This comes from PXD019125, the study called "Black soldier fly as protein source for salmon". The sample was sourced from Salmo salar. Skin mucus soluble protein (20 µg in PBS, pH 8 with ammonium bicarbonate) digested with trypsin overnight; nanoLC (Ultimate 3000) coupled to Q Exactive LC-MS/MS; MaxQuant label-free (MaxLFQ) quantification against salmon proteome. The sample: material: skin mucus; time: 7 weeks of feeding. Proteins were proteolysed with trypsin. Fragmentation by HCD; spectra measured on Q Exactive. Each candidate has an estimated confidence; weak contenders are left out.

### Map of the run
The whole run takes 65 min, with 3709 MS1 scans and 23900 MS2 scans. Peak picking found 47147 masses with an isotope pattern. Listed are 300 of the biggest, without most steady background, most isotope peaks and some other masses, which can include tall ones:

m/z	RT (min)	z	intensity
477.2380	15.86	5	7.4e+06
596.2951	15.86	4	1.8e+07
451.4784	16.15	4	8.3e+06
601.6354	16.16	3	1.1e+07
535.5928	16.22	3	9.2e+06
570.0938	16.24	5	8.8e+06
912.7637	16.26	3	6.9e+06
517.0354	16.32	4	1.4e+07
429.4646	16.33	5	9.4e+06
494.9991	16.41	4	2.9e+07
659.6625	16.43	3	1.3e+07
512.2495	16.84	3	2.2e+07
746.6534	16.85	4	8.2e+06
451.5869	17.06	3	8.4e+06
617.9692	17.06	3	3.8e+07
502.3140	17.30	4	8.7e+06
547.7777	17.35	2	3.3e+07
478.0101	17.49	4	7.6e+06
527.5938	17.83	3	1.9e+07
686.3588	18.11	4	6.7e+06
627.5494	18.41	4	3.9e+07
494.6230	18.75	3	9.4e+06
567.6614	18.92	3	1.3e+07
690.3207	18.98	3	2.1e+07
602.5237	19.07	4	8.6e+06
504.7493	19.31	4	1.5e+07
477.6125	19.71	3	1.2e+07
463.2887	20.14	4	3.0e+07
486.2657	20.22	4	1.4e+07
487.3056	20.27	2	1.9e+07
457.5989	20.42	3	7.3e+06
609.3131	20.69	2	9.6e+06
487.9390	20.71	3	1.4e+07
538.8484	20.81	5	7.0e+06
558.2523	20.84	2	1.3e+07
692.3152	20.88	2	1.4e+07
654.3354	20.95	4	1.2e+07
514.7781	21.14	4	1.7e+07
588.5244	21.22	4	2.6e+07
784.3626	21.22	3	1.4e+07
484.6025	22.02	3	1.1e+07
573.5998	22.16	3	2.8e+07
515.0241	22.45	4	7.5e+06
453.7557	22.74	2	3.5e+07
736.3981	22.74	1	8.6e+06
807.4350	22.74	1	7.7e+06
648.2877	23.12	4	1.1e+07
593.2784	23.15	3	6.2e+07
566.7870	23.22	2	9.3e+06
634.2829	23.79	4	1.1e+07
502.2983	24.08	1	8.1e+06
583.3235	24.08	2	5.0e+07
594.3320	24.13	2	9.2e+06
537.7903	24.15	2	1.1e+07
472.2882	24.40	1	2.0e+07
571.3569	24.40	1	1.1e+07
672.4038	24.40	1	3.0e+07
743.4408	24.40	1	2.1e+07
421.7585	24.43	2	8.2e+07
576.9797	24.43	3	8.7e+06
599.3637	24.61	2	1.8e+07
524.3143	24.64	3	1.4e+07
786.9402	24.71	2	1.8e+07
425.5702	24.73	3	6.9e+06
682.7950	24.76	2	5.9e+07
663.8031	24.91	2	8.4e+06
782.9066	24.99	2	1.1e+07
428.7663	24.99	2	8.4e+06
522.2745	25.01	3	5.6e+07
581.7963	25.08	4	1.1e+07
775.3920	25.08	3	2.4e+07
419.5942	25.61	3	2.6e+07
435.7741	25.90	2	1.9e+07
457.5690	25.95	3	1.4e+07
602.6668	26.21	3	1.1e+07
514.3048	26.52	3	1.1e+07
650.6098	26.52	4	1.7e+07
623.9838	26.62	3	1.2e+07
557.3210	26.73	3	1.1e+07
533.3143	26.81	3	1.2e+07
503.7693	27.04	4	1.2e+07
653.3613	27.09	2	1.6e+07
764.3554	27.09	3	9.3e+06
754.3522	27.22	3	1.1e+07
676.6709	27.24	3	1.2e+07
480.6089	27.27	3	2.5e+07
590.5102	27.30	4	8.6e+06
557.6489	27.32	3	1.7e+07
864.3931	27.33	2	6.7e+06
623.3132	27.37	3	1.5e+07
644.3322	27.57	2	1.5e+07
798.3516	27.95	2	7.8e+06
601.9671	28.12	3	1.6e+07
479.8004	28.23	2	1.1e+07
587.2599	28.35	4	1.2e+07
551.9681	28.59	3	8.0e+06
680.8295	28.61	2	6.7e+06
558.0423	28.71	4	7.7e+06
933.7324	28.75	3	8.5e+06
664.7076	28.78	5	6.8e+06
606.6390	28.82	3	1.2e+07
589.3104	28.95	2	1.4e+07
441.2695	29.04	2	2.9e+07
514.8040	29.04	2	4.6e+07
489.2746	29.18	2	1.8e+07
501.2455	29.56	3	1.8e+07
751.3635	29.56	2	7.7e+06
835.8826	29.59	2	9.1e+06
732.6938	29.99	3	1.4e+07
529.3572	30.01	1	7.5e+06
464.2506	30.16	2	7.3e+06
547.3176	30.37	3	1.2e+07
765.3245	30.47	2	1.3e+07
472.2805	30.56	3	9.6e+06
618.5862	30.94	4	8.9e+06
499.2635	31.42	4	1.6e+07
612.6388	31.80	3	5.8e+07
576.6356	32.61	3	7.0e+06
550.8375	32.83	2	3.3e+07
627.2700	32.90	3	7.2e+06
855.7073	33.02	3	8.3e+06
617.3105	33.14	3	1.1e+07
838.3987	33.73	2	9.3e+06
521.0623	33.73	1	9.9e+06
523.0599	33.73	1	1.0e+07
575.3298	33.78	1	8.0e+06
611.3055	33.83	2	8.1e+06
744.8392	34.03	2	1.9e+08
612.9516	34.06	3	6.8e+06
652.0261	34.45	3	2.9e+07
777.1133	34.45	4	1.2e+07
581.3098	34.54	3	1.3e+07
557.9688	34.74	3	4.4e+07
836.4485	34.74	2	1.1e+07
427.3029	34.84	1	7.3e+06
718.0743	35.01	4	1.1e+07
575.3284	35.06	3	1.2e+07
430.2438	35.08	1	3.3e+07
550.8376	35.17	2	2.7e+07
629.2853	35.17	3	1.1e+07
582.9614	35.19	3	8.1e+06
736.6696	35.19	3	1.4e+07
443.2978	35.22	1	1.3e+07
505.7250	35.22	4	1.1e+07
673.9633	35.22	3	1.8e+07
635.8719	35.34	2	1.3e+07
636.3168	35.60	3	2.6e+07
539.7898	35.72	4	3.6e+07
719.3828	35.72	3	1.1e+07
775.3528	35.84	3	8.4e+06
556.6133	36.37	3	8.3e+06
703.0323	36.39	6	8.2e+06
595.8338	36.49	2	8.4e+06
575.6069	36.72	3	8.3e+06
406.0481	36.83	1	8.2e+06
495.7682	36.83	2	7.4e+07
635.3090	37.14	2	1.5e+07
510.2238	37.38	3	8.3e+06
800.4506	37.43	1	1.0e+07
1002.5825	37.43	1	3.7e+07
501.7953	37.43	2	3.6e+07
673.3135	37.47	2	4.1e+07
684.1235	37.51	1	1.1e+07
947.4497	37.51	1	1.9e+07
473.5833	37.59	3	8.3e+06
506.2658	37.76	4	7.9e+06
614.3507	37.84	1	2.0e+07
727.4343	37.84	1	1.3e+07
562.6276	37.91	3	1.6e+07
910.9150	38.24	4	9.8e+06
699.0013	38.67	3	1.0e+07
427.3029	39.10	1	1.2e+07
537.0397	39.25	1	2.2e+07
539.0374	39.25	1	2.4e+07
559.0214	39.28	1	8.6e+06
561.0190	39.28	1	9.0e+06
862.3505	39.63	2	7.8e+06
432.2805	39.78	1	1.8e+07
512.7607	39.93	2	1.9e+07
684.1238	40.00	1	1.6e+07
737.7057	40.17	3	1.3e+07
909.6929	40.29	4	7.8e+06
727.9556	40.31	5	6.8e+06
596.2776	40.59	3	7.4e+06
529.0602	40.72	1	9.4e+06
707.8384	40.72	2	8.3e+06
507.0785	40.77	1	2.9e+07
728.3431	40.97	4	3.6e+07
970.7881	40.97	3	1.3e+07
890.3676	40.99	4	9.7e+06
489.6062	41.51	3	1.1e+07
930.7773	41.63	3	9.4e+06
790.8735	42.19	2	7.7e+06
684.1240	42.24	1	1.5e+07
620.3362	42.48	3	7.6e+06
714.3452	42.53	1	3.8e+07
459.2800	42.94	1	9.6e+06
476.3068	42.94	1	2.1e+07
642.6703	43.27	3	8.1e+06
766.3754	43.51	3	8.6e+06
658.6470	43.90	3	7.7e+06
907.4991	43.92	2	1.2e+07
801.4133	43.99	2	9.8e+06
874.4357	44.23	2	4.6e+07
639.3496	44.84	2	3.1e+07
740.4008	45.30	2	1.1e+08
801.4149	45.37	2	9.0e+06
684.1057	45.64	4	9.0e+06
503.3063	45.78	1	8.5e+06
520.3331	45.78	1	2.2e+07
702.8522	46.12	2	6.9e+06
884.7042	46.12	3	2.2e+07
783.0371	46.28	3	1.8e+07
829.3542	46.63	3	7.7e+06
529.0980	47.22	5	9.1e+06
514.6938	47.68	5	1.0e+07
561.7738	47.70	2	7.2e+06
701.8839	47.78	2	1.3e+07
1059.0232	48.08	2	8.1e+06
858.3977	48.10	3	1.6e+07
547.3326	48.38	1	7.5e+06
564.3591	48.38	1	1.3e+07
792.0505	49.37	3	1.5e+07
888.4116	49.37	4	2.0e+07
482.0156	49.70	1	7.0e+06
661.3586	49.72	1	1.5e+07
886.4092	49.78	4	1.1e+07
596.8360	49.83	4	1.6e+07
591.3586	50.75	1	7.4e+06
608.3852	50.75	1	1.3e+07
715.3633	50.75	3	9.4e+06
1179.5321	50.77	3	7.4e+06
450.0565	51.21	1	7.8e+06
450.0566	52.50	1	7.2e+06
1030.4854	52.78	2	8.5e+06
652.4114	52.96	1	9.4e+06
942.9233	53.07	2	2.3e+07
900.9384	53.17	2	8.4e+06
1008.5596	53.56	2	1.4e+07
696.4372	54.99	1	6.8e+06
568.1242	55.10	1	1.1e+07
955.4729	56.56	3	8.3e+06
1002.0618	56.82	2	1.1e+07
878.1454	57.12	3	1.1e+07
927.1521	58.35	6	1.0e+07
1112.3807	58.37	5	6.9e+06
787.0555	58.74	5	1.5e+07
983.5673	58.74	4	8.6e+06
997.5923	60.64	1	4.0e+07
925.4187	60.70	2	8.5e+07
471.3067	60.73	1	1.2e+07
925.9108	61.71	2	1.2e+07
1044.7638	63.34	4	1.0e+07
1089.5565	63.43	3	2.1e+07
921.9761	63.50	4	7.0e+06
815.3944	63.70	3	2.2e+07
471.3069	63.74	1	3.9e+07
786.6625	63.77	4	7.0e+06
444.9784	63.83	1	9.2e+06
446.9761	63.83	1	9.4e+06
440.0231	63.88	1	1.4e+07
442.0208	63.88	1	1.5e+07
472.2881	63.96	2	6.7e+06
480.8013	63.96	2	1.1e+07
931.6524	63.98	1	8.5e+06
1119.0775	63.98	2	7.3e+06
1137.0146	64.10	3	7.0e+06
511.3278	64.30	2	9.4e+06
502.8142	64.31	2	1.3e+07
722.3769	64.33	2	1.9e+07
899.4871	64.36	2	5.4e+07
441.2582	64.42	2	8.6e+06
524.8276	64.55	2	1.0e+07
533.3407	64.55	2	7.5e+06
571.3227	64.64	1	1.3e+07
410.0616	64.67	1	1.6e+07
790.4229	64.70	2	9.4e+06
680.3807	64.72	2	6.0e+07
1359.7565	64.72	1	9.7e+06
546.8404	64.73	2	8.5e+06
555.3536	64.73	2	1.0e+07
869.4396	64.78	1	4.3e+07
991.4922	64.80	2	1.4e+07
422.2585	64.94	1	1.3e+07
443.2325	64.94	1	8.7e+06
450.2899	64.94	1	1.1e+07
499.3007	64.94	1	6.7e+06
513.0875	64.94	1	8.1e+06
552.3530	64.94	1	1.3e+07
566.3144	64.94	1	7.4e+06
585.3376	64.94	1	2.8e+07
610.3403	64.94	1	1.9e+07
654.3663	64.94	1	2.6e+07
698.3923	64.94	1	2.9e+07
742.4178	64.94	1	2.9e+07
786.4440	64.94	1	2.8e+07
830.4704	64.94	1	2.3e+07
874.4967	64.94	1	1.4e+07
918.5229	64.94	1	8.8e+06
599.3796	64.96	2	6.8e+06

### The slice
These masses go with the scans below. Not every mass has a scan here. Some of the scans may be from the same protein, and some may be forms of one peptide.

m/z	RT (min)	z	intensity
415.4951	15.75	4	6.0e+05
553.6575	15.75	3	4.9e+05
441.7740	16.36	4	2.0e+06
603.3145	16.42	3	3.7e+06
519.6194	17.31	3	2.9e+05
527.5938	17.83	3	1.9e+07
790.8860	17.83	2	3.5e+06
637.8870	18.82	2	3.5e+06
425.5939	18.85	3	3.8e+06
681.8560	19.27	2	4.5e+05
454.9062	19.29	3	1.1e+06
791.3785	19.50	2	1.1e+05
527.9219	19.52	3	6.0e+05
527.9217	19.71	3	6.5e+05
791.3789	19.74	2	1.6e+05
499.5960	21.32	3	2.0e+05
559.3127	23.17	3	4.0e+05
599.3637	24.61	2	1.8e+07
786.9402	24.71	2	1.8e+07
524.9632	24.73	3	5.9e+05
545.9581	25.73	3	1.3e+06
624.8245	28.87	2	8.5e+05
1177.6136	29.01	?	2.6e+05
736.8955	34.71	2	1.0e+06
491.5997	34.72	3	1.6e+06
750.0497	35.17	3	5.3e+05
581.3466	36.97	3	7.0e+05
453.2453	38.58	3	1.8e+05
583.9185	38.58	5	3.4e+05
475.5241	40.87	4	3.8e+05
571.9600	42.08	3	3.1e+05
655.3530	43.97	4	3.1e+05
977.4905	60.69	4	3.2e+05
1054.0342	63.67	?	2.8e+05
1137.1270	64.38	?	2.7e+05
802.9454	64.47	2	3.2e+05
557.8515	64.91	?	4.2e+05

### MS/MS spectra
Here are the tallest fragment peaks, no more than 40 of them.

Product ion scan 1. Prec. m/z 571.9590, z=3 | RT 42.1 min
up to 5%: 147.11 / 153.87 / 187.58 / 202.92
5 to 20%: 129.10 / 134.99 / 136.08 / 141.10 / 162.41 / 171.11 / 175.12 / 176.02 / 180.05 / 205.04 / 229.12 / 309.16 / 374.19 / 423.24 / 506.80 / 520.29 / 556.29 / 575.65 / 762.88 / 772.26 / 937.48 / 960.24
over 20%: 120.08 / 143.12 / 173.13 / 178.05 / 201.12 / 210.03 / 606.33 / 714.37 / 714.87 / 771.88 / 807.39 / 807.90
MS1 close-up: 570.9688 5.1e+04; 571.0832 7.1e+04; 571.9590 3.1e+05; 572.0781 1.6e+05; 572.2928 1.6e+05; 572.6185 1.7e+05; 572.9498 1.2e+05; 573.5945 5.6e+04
Ions assigned: 771.88 is y13(2+), 807.90 is y14(2+) iso1, 714.87 is y12(2+) iso1, 807.39 is y14(2+), 714.37 is y12(2+), 606.33 is y10(2+), 143.12 is a2, 120.08 is imm(F), 556.29 is y4, 762.88 is y13-H2O(2+), 175.12 is y1, 171.11 is b2
Candidate sequences:
1) VADSEAERLSVFFSR at M+1, 0.90
Protein: Glucose-6-phosphate 1-dehydrogenase (g6pd, A0ABM3CZC8)

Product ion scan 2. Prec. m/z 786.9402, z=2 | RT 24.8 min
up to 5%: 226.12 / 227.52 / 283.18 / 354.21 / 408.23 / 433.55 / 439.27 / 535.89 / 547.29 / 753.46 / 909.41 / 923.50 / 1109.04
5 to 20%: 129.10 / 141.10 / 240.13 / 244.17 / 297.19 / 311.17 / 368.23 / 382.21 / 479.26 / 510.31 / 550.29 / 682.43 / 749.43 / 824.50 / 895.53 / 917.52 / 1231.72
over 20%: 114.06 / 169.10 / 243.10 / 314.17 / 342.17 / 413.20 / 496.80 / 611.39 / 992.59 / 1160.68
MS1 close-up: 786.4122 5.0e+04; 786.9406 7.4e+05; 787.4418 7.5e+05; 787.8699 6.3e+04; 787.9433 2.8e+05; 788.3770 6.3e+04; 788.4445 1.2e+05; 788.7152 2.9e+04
Ions assigned: 342.17 is b3, 243.10 is b2, 1160.68 is y13, 611.39 is y6, 992.59 is y11, 496.80 is y11(2+), 314.17 is a3, 169.10 is internal AP, 413.20 is b4, 114.06 is b1, 382.21 is internal PAAAA, 244.17 is y2, 368.23 is internal APAK, 129.10 is y1-H2O, 311.17 is internal APAA, 824.50 is y9, 297.19 is y3-H2O, 240.13 is internal APA, 682.43 is y7, 141.10 is internal AP-CO, 479.26 is internal PAPAAA, 895.53 is y10, 1231.72 is y14, 753.46 is y8, 408.23 is internal PAPAA
Candidate sequences:
1) (ac)-AEVAPAPAAAAPAKAPK, 0.99
Protein: Histone H1-like (LOC123725480, A0ABM3CL54)

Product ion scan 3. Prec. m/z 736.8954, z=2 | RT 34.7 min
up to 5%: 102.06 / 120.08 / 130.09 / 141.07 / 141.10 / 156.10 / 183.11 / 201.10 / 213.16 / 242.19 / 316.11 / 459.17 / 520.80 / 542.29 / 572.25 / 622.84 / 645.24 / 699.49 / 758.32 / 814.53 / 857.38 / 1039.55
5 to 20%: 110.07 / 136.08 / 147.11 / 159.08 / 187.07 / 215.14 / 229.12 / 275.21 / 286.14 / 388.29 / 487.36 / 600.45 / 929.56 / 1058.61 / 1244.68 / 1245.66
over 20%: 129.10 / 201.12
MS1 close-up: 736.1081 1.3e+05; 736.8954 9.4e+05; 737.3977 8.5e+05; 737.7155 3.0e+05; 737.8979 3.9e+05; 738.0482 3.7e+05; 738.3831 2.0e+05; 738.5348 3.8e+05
Ions assigned: 201.12 is a2, 129.10 is y1-H2O, 229.12 is b2, 1244.68 is y11, 187.07 is internal GE, 388.29 is y3, 275.21 is y2, 929.56 is y8, 1058.61 is y9, 600.45 is y5, 487.36 is y4, 147.11 is y1, 286.14 is b3, 159.08 is internal GE-CO, 242.19 is internal LK, 622.84 is y11(2+), 520.80 is y9-H2O(2+), 130.09 is y1-NH3, 316.11 is internal GEE, 213.16 is internal VL, 814.53 is y7, 102.06 is imm(E), 459.17 is internal EDDV
Candidate sequences:
1) DIGEEDDVLVLKK, 0.99
Protein: Protein disulfide-isomerase (p4hb, A0A1S3PX04)

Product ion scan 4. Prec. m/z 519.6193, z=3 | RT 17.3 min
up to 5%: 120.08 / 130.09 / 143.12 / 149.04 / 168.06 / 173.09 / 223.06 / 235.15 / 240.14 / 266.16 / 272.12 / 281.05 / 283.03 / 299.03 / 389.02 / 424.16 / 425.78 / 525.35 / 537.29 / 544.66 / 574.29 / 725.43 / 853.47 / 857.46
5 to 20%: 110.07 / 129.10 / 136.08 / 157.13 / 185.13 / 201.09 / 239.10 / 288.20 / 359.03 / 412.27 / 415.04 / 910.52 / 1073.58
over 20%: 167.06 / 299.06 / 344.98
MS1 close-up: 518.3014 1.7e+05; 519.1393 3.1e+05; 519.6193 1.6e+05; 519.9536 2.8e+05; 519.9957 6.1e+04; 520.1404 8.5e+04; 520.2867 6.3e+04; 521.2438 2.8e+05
Ions assigned: 129.10 is y1-H2O, 136.08 is imm(Y), 157.13 is a2, 910.52 is y8, 1073.58 is y9, 110.07 is imm(H), 185.13 is b2, 412.27 is y3, 537.29 is y9(2+), 272.12 is internal AEA, 130.09 is y1-NH3, 725.43 is y6, 525.35 is y4
Candidate sequences:
1) LAEAVYGQAEIHKK, 0.90
Protein: Ras GTPase-activating protein-binding protein 2 isoform X1 (LOC106610282, A0A1S3SL12)

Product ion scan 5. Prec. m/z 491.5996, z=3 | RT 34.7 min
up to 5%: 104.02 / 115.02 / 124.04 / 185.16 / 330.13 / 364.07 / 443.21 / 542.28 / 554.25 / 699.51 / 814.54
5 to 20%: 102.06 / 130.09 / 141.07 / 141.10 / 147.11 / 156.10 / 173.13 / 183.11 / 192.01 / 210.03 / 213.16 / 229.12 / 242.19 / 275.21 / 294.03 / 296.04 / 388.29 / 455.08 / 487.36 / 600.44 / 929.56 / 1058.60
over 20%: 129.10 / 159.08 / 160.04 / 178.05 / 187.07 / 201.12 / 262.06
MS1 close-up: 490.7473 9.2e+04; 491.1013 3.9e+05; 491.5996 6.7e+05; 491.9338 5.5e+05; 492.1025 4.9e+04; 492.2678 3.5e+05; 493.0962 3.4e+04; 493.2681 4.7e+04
Same neutral mass as scan 3, in a different charge state and at about the same time. Recurring here: that scan's y1, y2, y3, y4, y5, y7, y8 and y9.
Ions assigned: 201.12 is a2, 129.10 is y1-H2O, 388.29 is y3, 487.36 is y4, 275.21 is y2, 600.44 is y5, 147.11 is y1, 102.06 is imm(E), 229.12 is b2, 929.56 is y8, 130.09 is y1-NH3, 1058.60 is y9, 443.21 is internal DDVL, 330.13 is internal DDV, 699.51 is y6, 814.54 is y7
Candidate sequences:
1) DIGEEDDVLVLKK, 0.99
Protein: Protein disulfide-isomerase (p4hb, A0A1S3PX04)

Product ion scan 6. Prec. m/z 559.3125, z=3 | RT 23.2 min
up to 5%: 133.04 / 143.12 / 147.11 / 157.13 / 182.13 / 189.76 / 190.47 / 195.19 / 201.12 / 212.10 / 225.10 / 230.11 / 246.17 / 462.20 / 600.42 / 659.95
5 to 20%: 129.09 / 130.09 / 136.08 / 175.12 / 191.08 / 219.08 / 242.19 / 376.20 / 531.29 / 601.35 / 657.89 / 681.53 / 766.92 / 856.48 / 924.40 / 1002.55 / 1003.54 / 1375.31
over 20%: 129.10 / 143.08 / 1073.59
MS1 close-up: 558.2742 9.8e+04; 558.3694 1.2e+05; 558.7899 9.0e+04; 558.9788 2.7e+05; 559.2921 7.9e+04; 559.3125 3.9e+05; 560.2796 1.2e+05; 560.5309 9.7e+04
Ions assigned: 129.10 is y1-H2O, 1073.59 is y10, 143.08 is b2, 601.35 is y11(2+), 1002.55 is y9, 766.92 is y14(2+), 657.89 is y12(2+), 130.09 is y1-NH3, 856.48 is y8-NH3, 147.11 is y1, 600.42 is y5, 212.10 is b3-H2O, 201.12 is y2-NH3, 230.11 is b3
Candidate sequences:
1) AASMLKAEGSEIRLAK at M+1, 0.99
Protein: Protein disulfide-isomerase (p4hb, A0A1S3PX04)

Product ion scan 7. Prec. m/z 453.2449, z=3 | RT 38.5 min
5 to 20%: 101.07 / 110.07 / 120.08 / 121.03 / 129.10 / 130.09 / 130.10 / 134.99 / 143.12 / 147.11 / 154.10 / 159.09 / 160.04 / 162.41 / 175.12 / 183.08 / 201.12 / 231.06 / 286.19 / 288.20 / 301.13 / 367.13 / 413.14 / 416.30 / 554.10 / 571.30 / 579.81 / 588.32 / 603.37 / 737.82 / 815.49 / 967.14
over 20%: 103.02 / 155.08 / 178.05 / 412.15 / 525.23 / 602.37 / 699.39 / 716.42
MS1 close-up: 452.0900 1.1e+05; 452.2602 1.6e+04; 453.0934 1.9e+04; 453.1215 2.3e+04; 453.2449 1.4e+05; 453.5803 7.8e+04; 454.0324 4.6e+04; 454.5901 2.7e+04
Ions assigned: 412.15 is b4-H2O, 716.42 is y5, 525.23 is b5-H2O, 602.37 is y4, 699.39 is y5-NH3, 815.49 is y6, 159.09 is imm(W), 183.08 is b2-NH3, 129.10 is y1-H2O, 130.09 is y1-NH3, 413.14 is b4-NH3, 301.13 is internal NW, 416.30 is y3, 579.81 is y9(2+), 101.07 is a1, 286.19 is y2-NH3, 147.11 is y1, 571.30 is y9-NH3(2+), 231.06 is internal DD
Candidate sequences:
1) QADDIVNWLRK, 0.98
Protein: a variant or close relative of Protein disulfide-isomerase (p4hb, A0A1S3PX04)

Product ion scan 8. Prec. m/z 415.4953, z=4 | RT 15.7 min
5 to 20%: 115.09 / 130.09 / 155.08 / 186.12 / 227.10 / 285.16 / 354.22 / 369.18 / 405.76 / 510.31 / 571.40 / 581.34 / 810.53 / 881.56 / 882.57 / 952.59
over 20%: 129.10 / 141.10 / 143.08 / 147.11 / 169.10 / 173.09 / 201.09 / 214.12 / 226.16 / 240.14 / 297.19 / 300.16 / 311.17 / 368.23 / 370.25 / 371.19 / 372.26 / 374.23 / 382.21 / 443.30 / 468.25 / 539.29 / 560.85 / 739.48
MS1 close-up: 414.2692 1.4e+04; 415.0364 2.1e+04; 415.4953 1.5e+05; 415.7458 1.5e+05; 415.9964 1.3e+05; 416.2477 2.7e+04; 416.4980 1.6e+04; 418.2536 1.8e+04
Ions assigned: 169.10 is internal AP, 739.48 is y7, 141.10 is internal AP-CO, 201.09 is b2, 240.14 is internal APA, 300.16 is b3, 129.10 is y1-H2O, 173.09 is a2, 371.19 is b4, 372.26 is y3, 311.17 is internal APAA, 226.16 is internal PK, 370.25 is y7(2+), 143.08 is internal AA, 368.23 is internal APAK, 297.19 is internal PAK, 214.12 is internal AAA, 443.30 is y4, 374.23 is y12(3+), 382.21 is internal PAAAA, 560.85 is y12(2+), 468.25 is b5, 147.11 is y1, 539.29 is b6, 810.53 is y8, 130.09 is y1-NH3, 405.76 is y8(2+), 285.16 is internal AAAA, 115.09 is internal AA-CO, 952.59 is y10, 571.40 is y5, 882.57 is y9 iso1, 881.56 is y9
Candidate sequences:
1) AEVAPAPAAAAPAKAPKK, 0.99
Protein: Histone H1-like (LOC123725480, A0ABM3CL54)

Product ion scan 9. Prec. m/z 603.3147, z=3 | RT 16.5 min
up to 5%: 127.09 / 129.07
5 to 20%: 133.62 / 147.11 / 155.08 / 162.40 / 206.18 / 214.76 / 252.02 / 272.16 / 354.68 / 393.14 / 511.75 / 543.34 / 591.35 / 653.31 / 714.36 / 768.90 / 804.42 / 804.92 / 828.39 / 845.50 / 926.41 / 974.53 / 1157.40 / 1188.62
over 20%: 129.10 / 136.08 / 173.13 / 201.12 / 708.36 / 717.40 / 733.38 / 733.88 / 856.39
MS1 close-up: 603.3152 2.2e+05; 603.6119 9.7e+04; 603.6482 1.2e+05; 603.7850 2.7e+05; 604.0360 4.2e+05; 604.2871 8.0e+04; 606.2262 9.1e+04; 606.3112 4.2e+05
Ions assigned: 173.13 is a2, 201.12 is b2, 129.10 is y1-H2O, 733.88 is y13(2+) iso1, 136.08 is imm(Y), 717.40 is y6, 733.38 is y13(2+), 804.92 is y15(2+) iso1, 845.50 is y7, 804.42 is y15(2+), 768.90 is y14(2+), 974.53 is y8, 1188.62 is y10, 393.14 is internal GGYD, 272.16 is b3, 147.11 is y1, 129.07 is internal AG
Candidate sequences:
1) SLAAGGYDVEKNNSRVK, 0.99
Protein: Histone H1-like (LOC123725480, A0ABM3CL54)

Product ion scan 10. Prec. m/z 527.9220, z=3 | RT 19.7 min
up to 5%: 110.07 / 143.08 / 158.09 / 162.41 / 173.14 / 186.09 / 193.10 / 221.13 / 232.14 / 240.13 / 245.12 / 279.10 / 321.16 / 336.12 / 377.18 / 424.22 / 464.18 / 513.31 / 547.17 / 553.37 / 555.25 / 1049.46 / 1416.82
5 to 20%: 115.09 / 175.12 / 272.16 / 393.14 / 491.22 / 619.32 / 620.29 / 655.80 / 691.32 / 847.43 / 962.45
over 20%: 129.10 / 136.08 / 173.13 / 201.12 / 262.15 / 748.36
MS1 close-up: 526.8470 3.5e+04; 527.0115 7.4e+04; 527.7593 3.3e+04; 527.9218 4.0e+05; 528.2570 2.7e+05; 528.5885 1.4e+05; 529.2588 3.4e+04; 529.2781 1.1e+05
Relative to scan 9, the neutral mass is about 226.18 Da lighter. Recurring here: scan 9's b2 and b3. Moved by the same mass, divided by the ion's charge: scan 9's y6 to 491.22 (y4 here), y7 to 619.32 (y5 here), y8 to 748.36 (y6 here), y10 to 962.45 (y8 here), y13(2+) to 620.29 (y11(2+) here).
Ions assigned: 173.13 is a2, 262.15 is y2, 201.12 is b2, 136.08 is imm(Y), 748.36 is y6, 620.29 is y11(2+), 962.45 is y8, 619.32 is y5, 691.32 is y13(2+), 175.12 is y1, 393.14 is internal GGYD, 491.22 is y4, 655.80 is y12(2+), 115.09 is internal AA-CO, 847.43 is y7, 272.16 is b3, 377.18 is y3, 143.08 is internal AA, 424.22 is y7(2+), 336.12 is internal GYD, 158.09 is y1-NH3, 279.10 is internal YD, 186.09 is internal AGG, 245.12 is y2-NH3
Candidate sequences:
1) SLAAGGYDVEKNN(deam)SR, 0.99
Protein: Histone H1-like (LOC123725480, A0ABM3CL54)

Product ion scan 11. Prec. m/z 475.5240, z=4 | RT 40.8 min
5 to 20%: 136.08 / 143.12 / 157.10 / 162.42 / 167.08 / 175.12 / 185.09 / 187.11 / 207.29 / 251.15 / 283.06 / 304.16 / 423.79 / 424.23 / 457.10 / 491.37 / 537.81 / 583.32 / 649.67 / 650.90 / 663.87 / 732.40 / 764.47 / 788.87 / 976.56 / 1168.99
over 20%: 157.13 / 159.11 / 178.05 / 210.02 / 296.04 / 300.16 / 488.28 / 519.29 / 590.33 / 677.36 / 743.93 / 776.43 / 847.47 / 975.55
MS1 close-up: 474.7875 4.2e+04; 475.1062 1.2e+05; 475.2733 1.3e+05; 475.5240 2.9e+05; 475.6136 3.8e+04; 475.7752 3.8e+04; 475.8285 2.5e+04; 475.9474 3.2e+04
Ions assigned: 847.47 is y8, 743.93 is y14(2+), 677.36 is y6, 159.11 is internal SV-CO, 776.43 is y7, 488.28 is y9(2+), 975.55 is y9, 300.16 is internal GEL, 519.29 is y4, 590.33 is y5, 537.81 is y10(2+), 175.12 is y1, 157.10 is internal VG, 650.90 is y12(2+), 424.23 is y8(2+), 304.16 is y2, 187.11 is internal SV, 185.09 is internal PS, 167.08 is internal PS-H2O
Candidate sequences:
1) AGPSVGELIVKAVSASKER at M+1, 0.99
Protein: Histone H1-like (LOC123725480, A0ABM3CL54)

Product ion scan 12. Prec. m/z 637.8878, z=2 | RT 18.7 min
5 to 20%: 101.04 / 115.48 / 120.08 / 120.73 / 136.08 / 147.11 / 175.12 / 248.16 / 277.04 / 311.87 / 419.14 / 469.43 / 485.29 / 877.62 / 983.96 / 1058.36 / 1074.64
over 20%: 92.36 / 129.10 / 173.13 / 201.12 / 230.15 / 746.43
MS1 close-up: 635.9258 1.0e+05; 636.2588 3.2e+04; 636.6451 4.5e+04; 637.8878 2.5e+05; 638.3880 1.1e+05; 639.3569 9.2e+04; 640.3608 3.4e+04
Ions assigned: 129.10 is y1-H2O, 201.12 is b2, 173.13 is a2, 746.43 is y7, 230.15 is y2-H2O, 147.11 is y1, 248.16 is y2
Candidate sequences:
1) SLVTKGTLVQTK, 0.90
Protein: Histone H1-like (LOC123725480, A0ABM3CL54)

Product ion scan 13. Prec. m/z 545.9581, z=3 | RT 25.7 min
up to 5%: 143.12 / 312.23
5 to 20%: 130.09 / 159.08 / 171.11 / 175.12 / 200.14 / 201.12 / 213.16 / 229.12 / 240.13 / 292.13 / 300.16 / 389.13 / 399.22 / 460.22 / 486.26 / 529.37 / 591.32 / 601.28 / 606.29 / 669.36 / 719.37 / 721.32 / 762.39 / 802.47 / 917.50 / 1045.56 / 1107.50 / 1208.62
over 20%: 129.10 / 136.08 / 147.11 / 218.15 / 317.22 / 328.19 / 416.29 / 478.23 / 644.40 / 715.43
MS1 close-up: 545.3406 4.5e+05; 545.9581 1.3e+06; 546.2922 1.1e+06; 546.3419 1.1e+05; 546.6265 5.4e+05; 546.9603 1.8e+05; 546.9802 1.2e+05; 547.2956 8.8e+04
Ions assigned: 129.10 is y1-H2O, 317.22 is y3, 218.15 is y2, 147.11 is y1, 136.08 is imm(Y), 644.40 is y6, 416.29 is y4, 478.23 is internal GEKY, 328.19 is internal DIV, 715.43 is y7, 171.11 is b2, 201.12 is y2-NH3, 529.37 is y5, 229.12 is internal DI, 300.16 is b3, 130.09 is y1-NH3, 802.47 is y8, 917.50 is y9, 1107.50 is b10, 719.37 is b6, 1045.56 is y10, 399.22 is internal ADIV, 389.13 is internal DSAD, 1208.62 is y11, 591.32 is b5, 213.16 is internal IV, 200.14 is y2-H2O, 292.13 is internal YQ, 159.08 is internal SA, 312.23 is internal IVV, 143.12 is a2
Candidate sequences:
1) LGEKYQDSADIVVAK, 0.99
Protein: Protein disulfide-isomerase (p4hb, A0A1S3PX04)

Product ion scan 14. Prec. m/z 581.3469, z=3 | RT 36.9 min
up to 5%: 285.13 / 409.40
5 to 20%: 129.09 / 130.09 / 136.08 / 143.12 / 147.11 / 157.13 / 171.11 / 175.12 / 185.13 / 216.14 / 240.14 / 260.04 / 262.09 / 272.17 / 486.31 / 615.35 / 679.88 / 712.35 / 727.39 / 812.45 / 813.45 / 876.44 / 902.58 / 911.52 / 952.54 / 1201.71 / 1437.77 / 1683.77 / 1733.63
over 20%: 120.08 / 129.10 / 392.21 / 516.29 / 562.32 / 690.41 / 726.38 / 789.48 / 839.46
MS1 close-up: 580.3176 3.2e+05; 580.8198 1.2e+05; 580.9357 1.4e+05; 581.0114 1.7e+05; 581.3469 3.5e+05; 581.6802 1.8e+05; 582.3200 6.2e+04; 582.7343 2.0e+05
Ions assigned: 129.10 is y1-H2O, 839.46 is b9, 562.32 is y6, 120.08 is b3-H2O(2+), 726.38 is b8, 690.41 is y7, 789.48 is y8, 392.21 is y4, 143.12 is internal AV-CO, 952.54 is b10, 1201.71 is y12, 147.11 is y1, 216.14 is y2-H2O, 130.09 is y1-NH3, 240.14 is b3-NH3, 171.11 is internal AV
Candidate sequences:
1) KAGPSVGELIVKAVSASK at M+1, 0.90
Protein: Histone H1-like (LOC123725480, A0ABM3CL54)

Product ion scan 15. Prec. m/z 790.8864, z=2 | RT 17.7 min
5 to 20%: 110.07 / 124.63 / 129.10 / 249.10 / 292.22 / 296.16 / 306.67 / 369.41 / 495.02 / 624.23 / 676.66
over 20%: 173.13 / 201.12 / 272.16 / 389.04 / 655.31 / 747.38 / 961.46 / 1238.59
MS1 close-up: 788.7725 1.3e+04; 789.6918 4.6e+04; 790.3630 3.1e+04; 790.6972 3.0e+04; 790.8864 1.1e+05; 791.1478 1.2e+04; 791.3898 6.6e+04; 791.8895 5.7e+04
Against scan 10, this peptide measures about 0.99 Da lighter. Shared peaks include that scan's b2 and b3. Moved by the same mass, divided by the ion's charge: scan 10's y6 to 747.38, y8 to 961.46, y12(2+) to 655.31.
Ions assigned: 1238.59 is y11, 272.16 is b3, 655.31 is y12(2+), 173.13 is a2, 201.12 is b2, 961.46 is y8, 747.38 is y6
Candidate sequences:
1) SLAAGGYDVEKNNSR, 0.90
Protein: Histone H1-like (LOC123725480, A0ABM3CL54)

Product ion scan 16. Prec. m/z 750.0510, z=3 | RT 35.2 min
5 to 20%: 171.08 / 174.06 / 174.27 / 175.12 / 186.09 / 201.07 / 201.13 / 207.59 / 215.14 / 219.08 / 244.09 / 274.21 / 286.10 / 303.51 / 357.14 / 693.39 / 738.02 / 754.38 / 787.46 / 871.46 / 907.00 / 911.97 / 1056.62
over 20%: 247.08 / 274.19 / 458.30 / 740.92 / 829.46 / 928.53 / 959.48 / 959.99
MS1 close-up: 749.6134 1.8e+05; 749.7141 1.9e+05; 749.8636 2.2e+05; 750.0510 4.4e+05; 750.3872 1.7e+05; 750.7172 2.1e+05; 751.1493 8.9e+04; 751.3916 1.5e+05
Ions assigned: 247.08 is b2, 458.30 is y4, 740.92 is y13-H2O(2+), 829.46 is y7, 928.53 is y8, 1056.62 is y9, 219.08 is a2, 907.00 is y16(2+), 215.14 is internal TL, 693.39 is y12(2+), 186.09 is internal AN, 201.13 is internal TV, 244.09 is internal NE
Candidate sequences:
1) MDSTANEIETVKVHSFPTLK at M+1, 0.90
Protein: Protein disulfide-isomerase (p4hb, A0A1S3PX04)

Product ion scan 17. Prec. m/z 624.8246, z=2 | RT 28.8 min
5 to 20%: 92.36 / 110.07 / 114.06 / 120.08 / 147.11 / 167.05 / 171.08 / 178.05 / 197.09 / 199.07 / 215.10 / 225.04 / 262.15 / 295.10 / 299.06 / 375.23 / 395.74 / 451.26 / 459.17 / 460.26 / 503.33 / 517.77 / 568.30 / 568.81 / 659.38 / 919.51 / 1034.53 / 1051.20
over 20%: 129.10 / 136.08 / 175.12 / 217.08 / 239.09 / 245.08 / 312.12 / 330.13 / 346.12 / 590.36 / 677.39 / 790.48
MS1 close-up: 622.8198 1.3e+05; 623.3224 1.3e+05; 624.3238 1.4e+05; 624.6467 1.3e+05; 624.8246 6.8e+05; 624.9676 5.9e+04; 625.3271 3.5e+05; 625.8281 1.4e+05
Ions assigned: 677.39 is y6, 217.08 is internal TD, 790.48 is y7, 346.12 is internal TDE, 245.08 is internal DE, 312.12 is b3-H2O, 590.36 is y5, 175.12 is y1, 330.13 is b3, 451.26 is y8-H2O(2+), 1034.53 is y9, 919.51 is y8, 568.30 is y10(2+), 459.17 is b4, 262.15 is y2, 197.09 is b2-H2O, 460.26 is y8(2+), 114.06 is b1, 375.23 is y3, 503.33 is y4, 215.10 is b2, 395.74 is y7(2+), 517.77 is y9(2+), 199.07 is internal TD-H2O, 659.38 is y6-H2O
Candidate sequences:
1) (ac)-ATDELSSKLSR, 0.99
Protein: EF-hand domain-containing protein D2 (EFHD2, C0HBT4)

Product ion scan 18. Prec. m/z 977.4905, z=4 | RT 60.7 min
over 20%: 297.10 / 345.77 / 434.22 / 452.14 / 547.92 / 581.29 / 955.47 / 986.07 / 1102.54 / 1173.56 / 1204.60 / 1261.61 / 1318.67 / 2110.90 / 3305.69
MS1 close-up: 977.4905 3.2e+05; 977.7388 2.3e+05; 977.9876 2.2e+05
Ions assigned: 1173.56 is y10, 1102.54 is y9, 955.47 is y8, 434.22 is y4, 581.29 is y5
Candidate sequences:
1) LITLEDEMTKYRPESEAITADNIVAFC(cam)TLFTEGK at M+1, 0.45
2) LITLEDEMTKYRPESEAITADN(deam)IVAFC(cam)TLFTEGK, 0.15
3) none of these, 0.40
The 1 Da shift has two readings: isotope or deamidation.
Protein: a variant or close relative of Protein disulfide-isomerase (p4hb, A0A1S3PX04), if the peptide is right

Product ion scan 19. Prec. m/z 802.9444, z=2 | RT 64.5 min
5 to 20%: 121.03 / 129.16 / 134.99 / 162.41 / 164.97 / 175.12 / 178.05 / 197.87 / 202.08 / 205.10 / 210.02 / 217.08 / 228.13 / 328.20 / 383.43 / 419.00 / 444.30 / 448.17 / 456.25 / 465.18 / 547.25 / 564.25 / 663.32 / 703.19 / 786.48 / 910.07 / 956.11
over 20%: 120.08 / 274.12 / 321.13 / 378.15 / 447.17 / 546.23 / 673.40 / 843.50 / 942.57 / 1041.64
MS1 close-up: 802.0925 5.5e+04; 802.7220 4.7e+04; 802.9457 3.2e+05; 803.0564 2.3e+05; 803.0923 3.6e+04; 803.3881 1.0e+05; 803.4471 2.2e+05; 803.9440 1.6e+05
Ions assigned: 843.50 is y9, 1041.64 is y11, 546.23 is b5-H2O, 942.57 is y10, 447.17 is b4-H2O, 673.40 is y7, 120.08 is imm(F), 378.15 is b3, 321.13 is b2, 465.18 is b4, 175.12 is y1, 786.48 is y8, 228.13 is internal GIG, 663.32 is b6, 564.25 is b5, 444.30 is y4, 205.10 is internal FG
Candidate sequences:
1) (ac)-MFGSVVVGIGTAGLVR, 0.99
Protein: Biliverdin reductase A-like (LOC106599287, A0A1S3R2G7)

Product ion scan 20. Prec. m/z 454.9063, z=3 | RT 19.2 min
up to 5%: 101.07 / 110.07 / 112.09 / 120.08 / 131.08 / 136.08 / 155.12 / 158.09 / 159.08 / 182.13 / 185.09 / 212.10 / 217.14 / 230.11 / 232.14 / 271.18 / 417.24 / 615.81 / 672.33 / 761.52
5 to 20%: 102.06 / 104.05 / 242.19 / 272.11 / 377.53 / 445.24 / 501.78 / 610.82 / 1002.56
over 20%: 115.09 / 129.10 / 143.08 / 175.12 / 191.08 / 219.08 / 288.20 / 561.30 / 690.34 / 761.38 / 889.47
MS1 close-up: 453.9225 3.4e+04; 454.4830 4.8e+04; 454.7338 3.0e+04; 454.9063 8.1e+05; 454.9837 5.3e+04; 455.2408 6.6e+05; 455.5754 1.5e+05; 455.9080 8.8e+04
Ions assigned: 761.38 is y7, 115.09 is a2, 143.08 is b2, 889.47 is y8, 288.20 is y2, 690.34 is y6, 561.30 is y5, 219.08 is internal SM, 191.08 is internal SM-CO, 175.12 is y1, 242.19 is internal LK, 445.24 is y8(2+), 104.05 is imm(M), 1002.56 is y9, 610.82 is y11(2+), 501.78 is y9(2+), 102.06 is imm(E), 271.18 is y2-NH3, 672.33 is y6-H2O, 159.08 is internal AS, 158.09 is y1-NH3, 230.11 is b3, 131.08 is internal AS-CO, 112.09 is imm(R-NH3), 212.10 is b3-H2O, 417.24 is y3
Candidate sequences:
1) AASMLKAEGSEIR, 0.99
Protein: Protein disulfide-isomerase (p4hb, A0A1S3PX04)

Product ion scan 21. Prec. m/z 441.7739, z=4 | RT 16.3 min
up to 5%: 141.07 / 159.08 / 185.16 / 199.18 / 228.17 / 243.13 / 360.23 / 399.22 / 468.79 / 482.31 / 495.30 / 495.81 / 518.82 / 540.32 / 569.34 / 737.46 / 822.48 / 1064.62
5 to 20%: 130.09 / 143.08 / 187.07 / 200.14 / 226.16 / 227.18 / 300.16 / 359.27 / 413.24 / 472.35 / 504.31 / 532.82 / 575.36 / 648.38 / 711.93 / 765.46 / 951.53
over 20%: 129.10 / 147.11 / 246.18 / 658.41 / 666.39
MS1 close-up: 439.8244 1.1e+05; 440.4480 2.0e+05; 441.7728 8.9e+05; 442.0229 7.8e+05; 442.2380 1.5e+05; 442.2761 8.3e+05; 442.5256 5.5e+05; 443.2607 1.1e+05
Ions assigned: 129.10 is y1-H2O, 147.11 is y1, 246.18 is y2, 658.41 is y6, 300.16 is internal GEL, 143.08 is b2, 130.09 is y1-NH3, 472.35 is y4, 359.27 is y3, 413.24 is internal GELI, 504.31 is b11(2+), 711.93 is y14(2+), 482.31 is internal PKKAG, 228.17 is y2-H2O, 399.22 is internal VGEL
Candidate sequences:
1) AAAKPKKAGPSVGELIVK, 0.90
Protein: Histone H1-like (LOC123725480, A0ABM3CL54)

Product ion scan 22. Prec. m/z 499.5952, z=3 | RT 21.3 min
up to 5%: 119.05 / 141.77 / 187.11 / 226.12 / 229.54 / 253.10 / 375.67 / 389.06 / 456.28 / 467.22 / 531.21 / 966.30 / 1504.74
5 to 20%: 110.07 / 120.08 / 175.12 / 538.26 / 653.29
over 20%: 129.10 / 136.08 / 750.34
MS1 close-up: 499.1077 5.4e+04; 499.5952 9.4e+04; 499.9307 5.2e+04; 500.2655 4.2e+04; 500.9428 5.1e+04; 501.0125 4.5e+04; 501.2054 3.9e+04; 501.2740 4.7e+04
Ions assigned: 136.08 is imm(Y), 750.34 is y6, 175.12 is y1, 538.26 is y4, 653.29 is y5, 456.28 is internal DVKL, 375.67 is y6(2+), 467.22 is y3
Candidate sequences:
1) YKDVKLPDAYER, 0.90
Protein: Glucose-6-phosphate 1-dehydrogenase (g6pd, A0ABM3CZC8)

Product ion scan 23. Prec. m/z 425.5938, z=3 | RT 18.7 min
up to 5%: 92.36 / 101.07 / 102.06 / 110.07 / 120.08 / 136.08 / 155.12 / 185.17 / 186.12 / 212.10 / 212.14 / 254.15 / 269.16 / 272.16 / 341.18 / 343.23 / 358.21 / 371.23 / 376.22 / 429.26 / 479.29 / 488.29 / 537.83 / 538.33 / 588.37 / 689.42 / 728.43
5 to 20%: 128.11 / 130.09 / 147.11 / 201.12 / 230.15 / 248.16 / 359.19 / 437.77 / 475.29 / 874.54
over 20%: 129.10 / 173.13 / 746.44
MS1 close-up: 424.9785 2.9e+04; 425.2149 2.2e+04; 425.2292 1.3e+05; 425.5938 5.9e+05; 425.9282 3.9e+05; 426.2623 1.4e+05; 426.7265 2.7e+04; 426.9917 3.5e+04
The same neutral mass as scan 12, in a different charge state and at about the same time. The peaks in common include scan 12's b2, y1, y2 and y7.
Ions assigned: 173.13 is a2, 129.10 is y1-H2O, 746.44 is y7, 201.12 is b2, 230.15 is y2-H2O, 248.16 is y2, 437.77 is y8(2+), 359.19 is y3-NH3, 147.11 is y1, 874.54 is y8, 475.29 is y4, 130.09 is y1-NH3, 358.21 is y3-H2O, 488.29 is y9(2+), 254.15 is internal GTL-H2O, 376.22 is y3, 689.42 is y6, 728.43 is y7-H2O, 429.26 is y8-NH3(2+), 186.12 is internal KG, 371.23 is internal GTLV, 588.37 is y5, 101.07 is imm(Q), 538.33 is y10(2+) iso1, 272.16 is internal GTL, 537.83 is y10(2+), 479.29 is y9-H2O(2+)
Candidate sequences:
1) SLVTKGTLVQTK, 0.99
Protein: Histone H1-like (LOC123725480, A0ABM3CL54)

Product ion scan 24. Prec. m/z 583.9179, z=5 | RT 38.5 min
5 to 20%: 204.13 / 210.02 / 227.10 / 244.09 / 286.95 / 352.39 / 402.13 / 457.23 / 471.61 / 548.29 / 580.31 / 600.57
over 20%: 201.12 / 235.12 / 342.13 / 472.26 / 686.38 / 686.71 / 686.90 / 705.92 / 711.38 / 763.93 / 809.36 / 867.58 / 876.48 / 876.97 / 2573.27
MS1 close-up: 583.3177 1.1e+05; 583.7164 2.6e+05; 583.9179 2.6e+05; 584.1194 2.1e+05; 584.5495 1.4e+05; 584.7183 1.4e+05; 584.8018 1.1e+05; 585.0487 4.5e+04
Ions assigned: 876.97 is y15(2+) iso1, 867.58 is y8, 876.48 is y15(2+), 705.92 is y12(2+), 204.13 is y2, 580.31 is p-NH3(5+)
Candidate sequences:
1) LKPHLMSQDIPEDWDKNPVRVLVGK at M+1, 0.60
2) none of these, 0.40
Protein: Protein disulfide-isomerase (p4hb, A0A1S3PX04), if the peptide is right

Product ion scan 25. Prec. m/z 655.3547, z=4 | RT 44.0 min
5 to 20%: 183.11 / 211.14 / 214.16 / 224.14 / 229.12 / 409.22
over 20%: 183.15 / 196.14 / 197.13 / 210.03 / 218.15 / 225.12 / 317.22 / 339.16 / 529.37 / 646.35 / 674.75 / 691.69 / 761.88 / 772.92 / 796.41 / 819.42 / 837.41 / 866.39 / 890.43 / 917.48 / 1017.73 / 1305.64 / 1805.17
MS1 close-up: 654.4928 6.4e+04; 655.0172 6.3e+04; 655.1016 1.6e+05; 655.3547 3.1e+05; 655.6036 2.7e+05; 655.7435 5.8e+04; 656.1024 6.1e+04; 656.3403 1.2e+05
Ions assigned: 339.16 is b3-H2O, 218.15 is y2, 317.22 is y3, 837.41 is b7-NH3, 225.12 is b2-NH3, 529.37 is y5, 224.14 is b2-H2O, 214.16 is a2
Candidate sequences:
1) QLDPIWTKLGEKYQDSADIVVAK at M+1, 0.60
2) none of these, 0.40
Protein: Protein disulfide-isomerase (p4hb, A0A1S3PX04), if the peptide is right

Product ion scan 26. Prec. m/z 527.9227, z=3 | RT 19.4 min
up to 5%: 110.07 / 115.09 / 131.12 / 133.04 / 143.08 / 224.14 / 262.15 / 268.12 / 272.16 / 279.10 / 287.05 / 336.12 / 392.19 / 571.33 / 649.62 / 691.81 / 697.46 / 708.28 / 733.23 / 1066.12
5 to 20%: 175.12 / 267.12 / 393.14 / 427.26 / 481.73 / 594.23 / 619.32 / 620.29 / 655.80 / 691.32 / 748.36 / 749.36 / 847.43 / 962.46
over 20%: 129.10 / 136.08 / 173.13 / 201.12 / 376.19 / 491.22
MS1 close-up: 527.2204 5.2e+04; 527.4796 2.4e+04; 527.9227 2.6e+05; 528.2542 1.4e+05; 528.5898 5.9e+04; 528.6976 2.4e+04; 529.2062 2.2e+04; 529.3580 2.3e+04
Same precursor as scan 10 and at about the same time. A modification may sit on another residue here, which would move the fragments between the two sites. Shared peaks include that scan's y4, y5, y6, y7, y8, y11(2+), y12(2+) and y13(2+).
Ions assigned: 173.13 is a2, 201.12 is b2, 376.19 is y3, 491.22 is y4, 136.08 is imm(Y), 620.29 is y11(2+), 748.36 is y6, 962.46 is y8, 691.32 is y13(2+), 393.14 is internal GGYD, 619.32 is y5, 847.43 is y7, 655.80 is y12(2+), 175.12 is y1, 481.73 is y8(2+), 272.16 is b3, 262.15 is y2, 115.09 is internal AA-CO, 279.10 is internal YD, 143.08 is internal AA
Candidate sequences:
1) SLAAGGYDVEKN(deam)NSR, 0.95
Protein: Histone H1-like (LOC123725480, A0ABM3CL54)

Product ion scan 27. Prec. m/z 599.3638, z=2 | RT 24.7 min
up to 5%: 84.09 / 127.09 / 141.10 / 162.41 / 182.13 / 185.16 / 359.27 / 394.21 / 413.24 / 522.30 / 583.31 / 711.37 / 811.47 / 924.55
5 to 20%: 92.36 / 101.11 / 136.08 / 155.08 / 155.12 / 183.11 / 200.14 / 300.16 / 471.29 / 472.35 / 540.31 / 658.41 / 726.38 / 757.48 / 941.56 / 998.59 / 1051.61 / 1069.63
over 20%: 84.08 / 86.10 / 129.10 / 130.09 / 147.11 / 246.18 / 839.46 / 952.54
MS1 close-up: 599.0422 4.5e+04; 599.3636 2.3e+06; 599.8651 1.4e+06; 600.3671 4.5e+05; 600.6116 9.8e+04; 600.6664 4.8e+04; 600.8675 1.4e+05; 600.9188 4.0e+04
Compared with scan 21, the neutral mass is about 566.35 Da lighter. Recurring here: scan 21's y1, y2, y3, y4 and y6.
Ions assigned: 84.08 is imm(K-NH3), 129.10 is y1-H2O, 86.10 is imm(L/I), 147.11 is y1, 246.18 is y2, 839.46 is b9, 130.09 is y1-NH3, 952.54 is b10, 998.59 is y10, 726.38 is b8, 1069.63 is y11, 101.11 is a1, 658.41 is y6, 183.11 is b2-NH3, 471.29 is y9(2+), 200.14 is b2, 540.31 is b6, 1051.61 is b11, 300.16 is internal GEL, 941.56 is y9, 757.48 is y7, 155.08 is internal GP, 472.35 is y4, 182.13 is b2-H2O, 924.55 is y9-NH3, 359.27 is y3, 522.30 is b6-H2O, 811.47 is a9, 127.09 is internal GP-CO, 413.24 is internal GELI, 583.31 is internal PSVGEL
Candidate sequences:
1) KAGPSVGELIVK, 0.99
Protein: Histone H1-like (LOC123725480, A0ABM3CL54)

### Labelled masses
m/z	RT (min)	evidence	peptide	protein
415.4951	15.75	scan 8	AEVAPAPAAAAPAKAPKK	Histone H1-like (A0ABM3CL54)
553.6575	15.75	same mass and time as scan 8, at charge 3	AEVAPAPAAAAPAKAPKK	Histone H1-like (A0ABM3CL54)
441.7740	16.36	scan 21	AAAKPKKAGPSVGELIVK	Histone H1-like (A0ABM3CL54)
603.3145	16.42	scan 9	SLAAGGYDVEKNNSRVK	Histone H1-like (A0ABM3CL54)
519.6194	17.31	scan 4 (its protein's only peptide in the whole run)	LAEAVYGQAEIHKK	Ras GTPase-activating protein-binding protein 2 isoform X1 (A0A1S3SL12) (rests on one peptide)
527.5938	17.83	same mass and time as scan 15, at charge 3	SLAAGGYDVEKNNSR	Histone H1-like (A0ABM3CL54)
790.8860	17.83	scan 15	SLAAGGYDVEKNNSR	Histone H1-like (A0ABM3CL54)
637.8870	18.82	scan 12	SLVTKGTLVQTK	Histone H1-like (A0ABM3CL54)
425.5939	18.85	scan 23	SLVTKGTLVQTK	Histone H1-like (A0ABM3CL54)
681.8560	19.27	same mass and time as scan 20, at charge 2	AASMLKAEGSEIR	p4hb
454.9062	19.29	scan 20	AASMLKAEGSEIR	p4hb
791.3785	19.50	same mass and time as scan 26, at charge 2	SLAAGGYDVEKN(deam)NSR	Histone H1-like (A0ABM3CL54)
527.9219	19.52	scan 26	SLAAGGYDVEKN(deam)NSR	Histone H1-like (A0ABM3CL54)
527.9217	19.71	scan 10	SLAAGGYDVEKNN(deam)SR	Histone H1-like (A0ABM3CL54)
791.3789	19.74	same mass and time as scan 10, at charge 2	SLAAGGYDVEKNN(deam)SR	Histone H1-like (A0ABM3CL54)
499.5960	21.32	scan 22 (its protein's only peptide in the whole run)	YKDVKLPDAYER	g6pd (rests on one peptide)
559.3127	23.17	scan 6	AASMLKAEGSEIRLAK at M+1	p4hb
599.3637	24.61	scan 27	KAGPSVGELIVK	Histone H1-like (A0ABM3CL54)
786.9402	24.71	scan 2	(ac)-AEVAPAPAAAAPAKAPK	Histone H1-like (A0ABM3CL54)
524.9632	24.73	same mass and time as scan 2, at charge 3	(ac)-AEVAPAPAAAAPAKAPK	Histone H1-like (A0ABM3CL54)
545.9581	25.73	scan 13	LGEKYQDSADIVVAK	p4hb
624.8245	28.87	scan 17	(ac)-ATDELSSKLSR	EFHD2
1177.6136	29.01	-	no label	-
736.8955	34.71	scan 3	DIGEEDDVLVLKK	p4hb
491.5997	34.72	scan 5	DIGEEDDVLVLKK	p4hb
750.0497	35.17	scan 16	MDSTANEIETVKVHSFPTLK at M+1	p4hb
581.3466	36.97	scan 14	KAGPSVGELIVKAVSASK at M+1	Histone H1-like (A0ABM3CL54)
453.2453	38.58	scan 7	QADDIVNWLRK	a variant or close relative of p4hb
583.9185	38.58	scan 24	LKPHLMSQDIPEDWDKNPVRVLVGK at M+1 (uncertain)	p4hb, if the peptide is right
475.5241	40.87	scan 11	AGPSVGELIVKAVSASKER at M+1	Histone H1-like (A0ABM3CL54)
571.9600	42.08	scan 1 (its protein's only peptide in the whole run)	VADSEAERLSVFFSR at M+1	g6pd (rests on one peptide)
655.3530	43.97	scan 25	QLDPIWTKLGEKYQDSADIVVAK at M+1 (uncertain)	p4hb, if the peptide is right
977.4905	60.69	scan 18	LITLEDEMTKYRPESEAITADNIVAFC(cam)TLFTEGK at M+1 (only a guess)	a variant or close relative of p4hb, if the peptide is right
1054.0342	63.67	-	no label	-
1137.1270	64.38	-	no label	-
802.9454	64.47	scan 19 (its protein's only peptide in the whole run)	(ac)-MFGSVVVGIGTAGLVR	Biliverdin reductase A-like (A0A1S3R2G7) (rests on one peptide)
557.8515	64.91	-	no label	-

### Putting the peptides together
- Scans 1 and 22: 2 peptides of Glucose-6-phosphate 1-dehydrogenase (g6pd, A0ABM3CZC8). These scans cover residues 111-125 and 450-461 of its 537 residues.
- Scans 2, 8, 9, 10, 11, 12, 14, 15, 21, 23, 26 and 27: 9 peptides of Histone H1-like (LOC123725480, A0ABM3CL54). These scans cover residues 46-63, 65-90, 101-117 and 122-133 of its 251 residues.
- Scans 3, 5, 6, 7, 13, 16 and 20: 6 peptides of Protein disulfide-isomerase (p4hb, A0A1S3PX04) or of its close relatives. Scans 18, 24 and 25 may belong here too.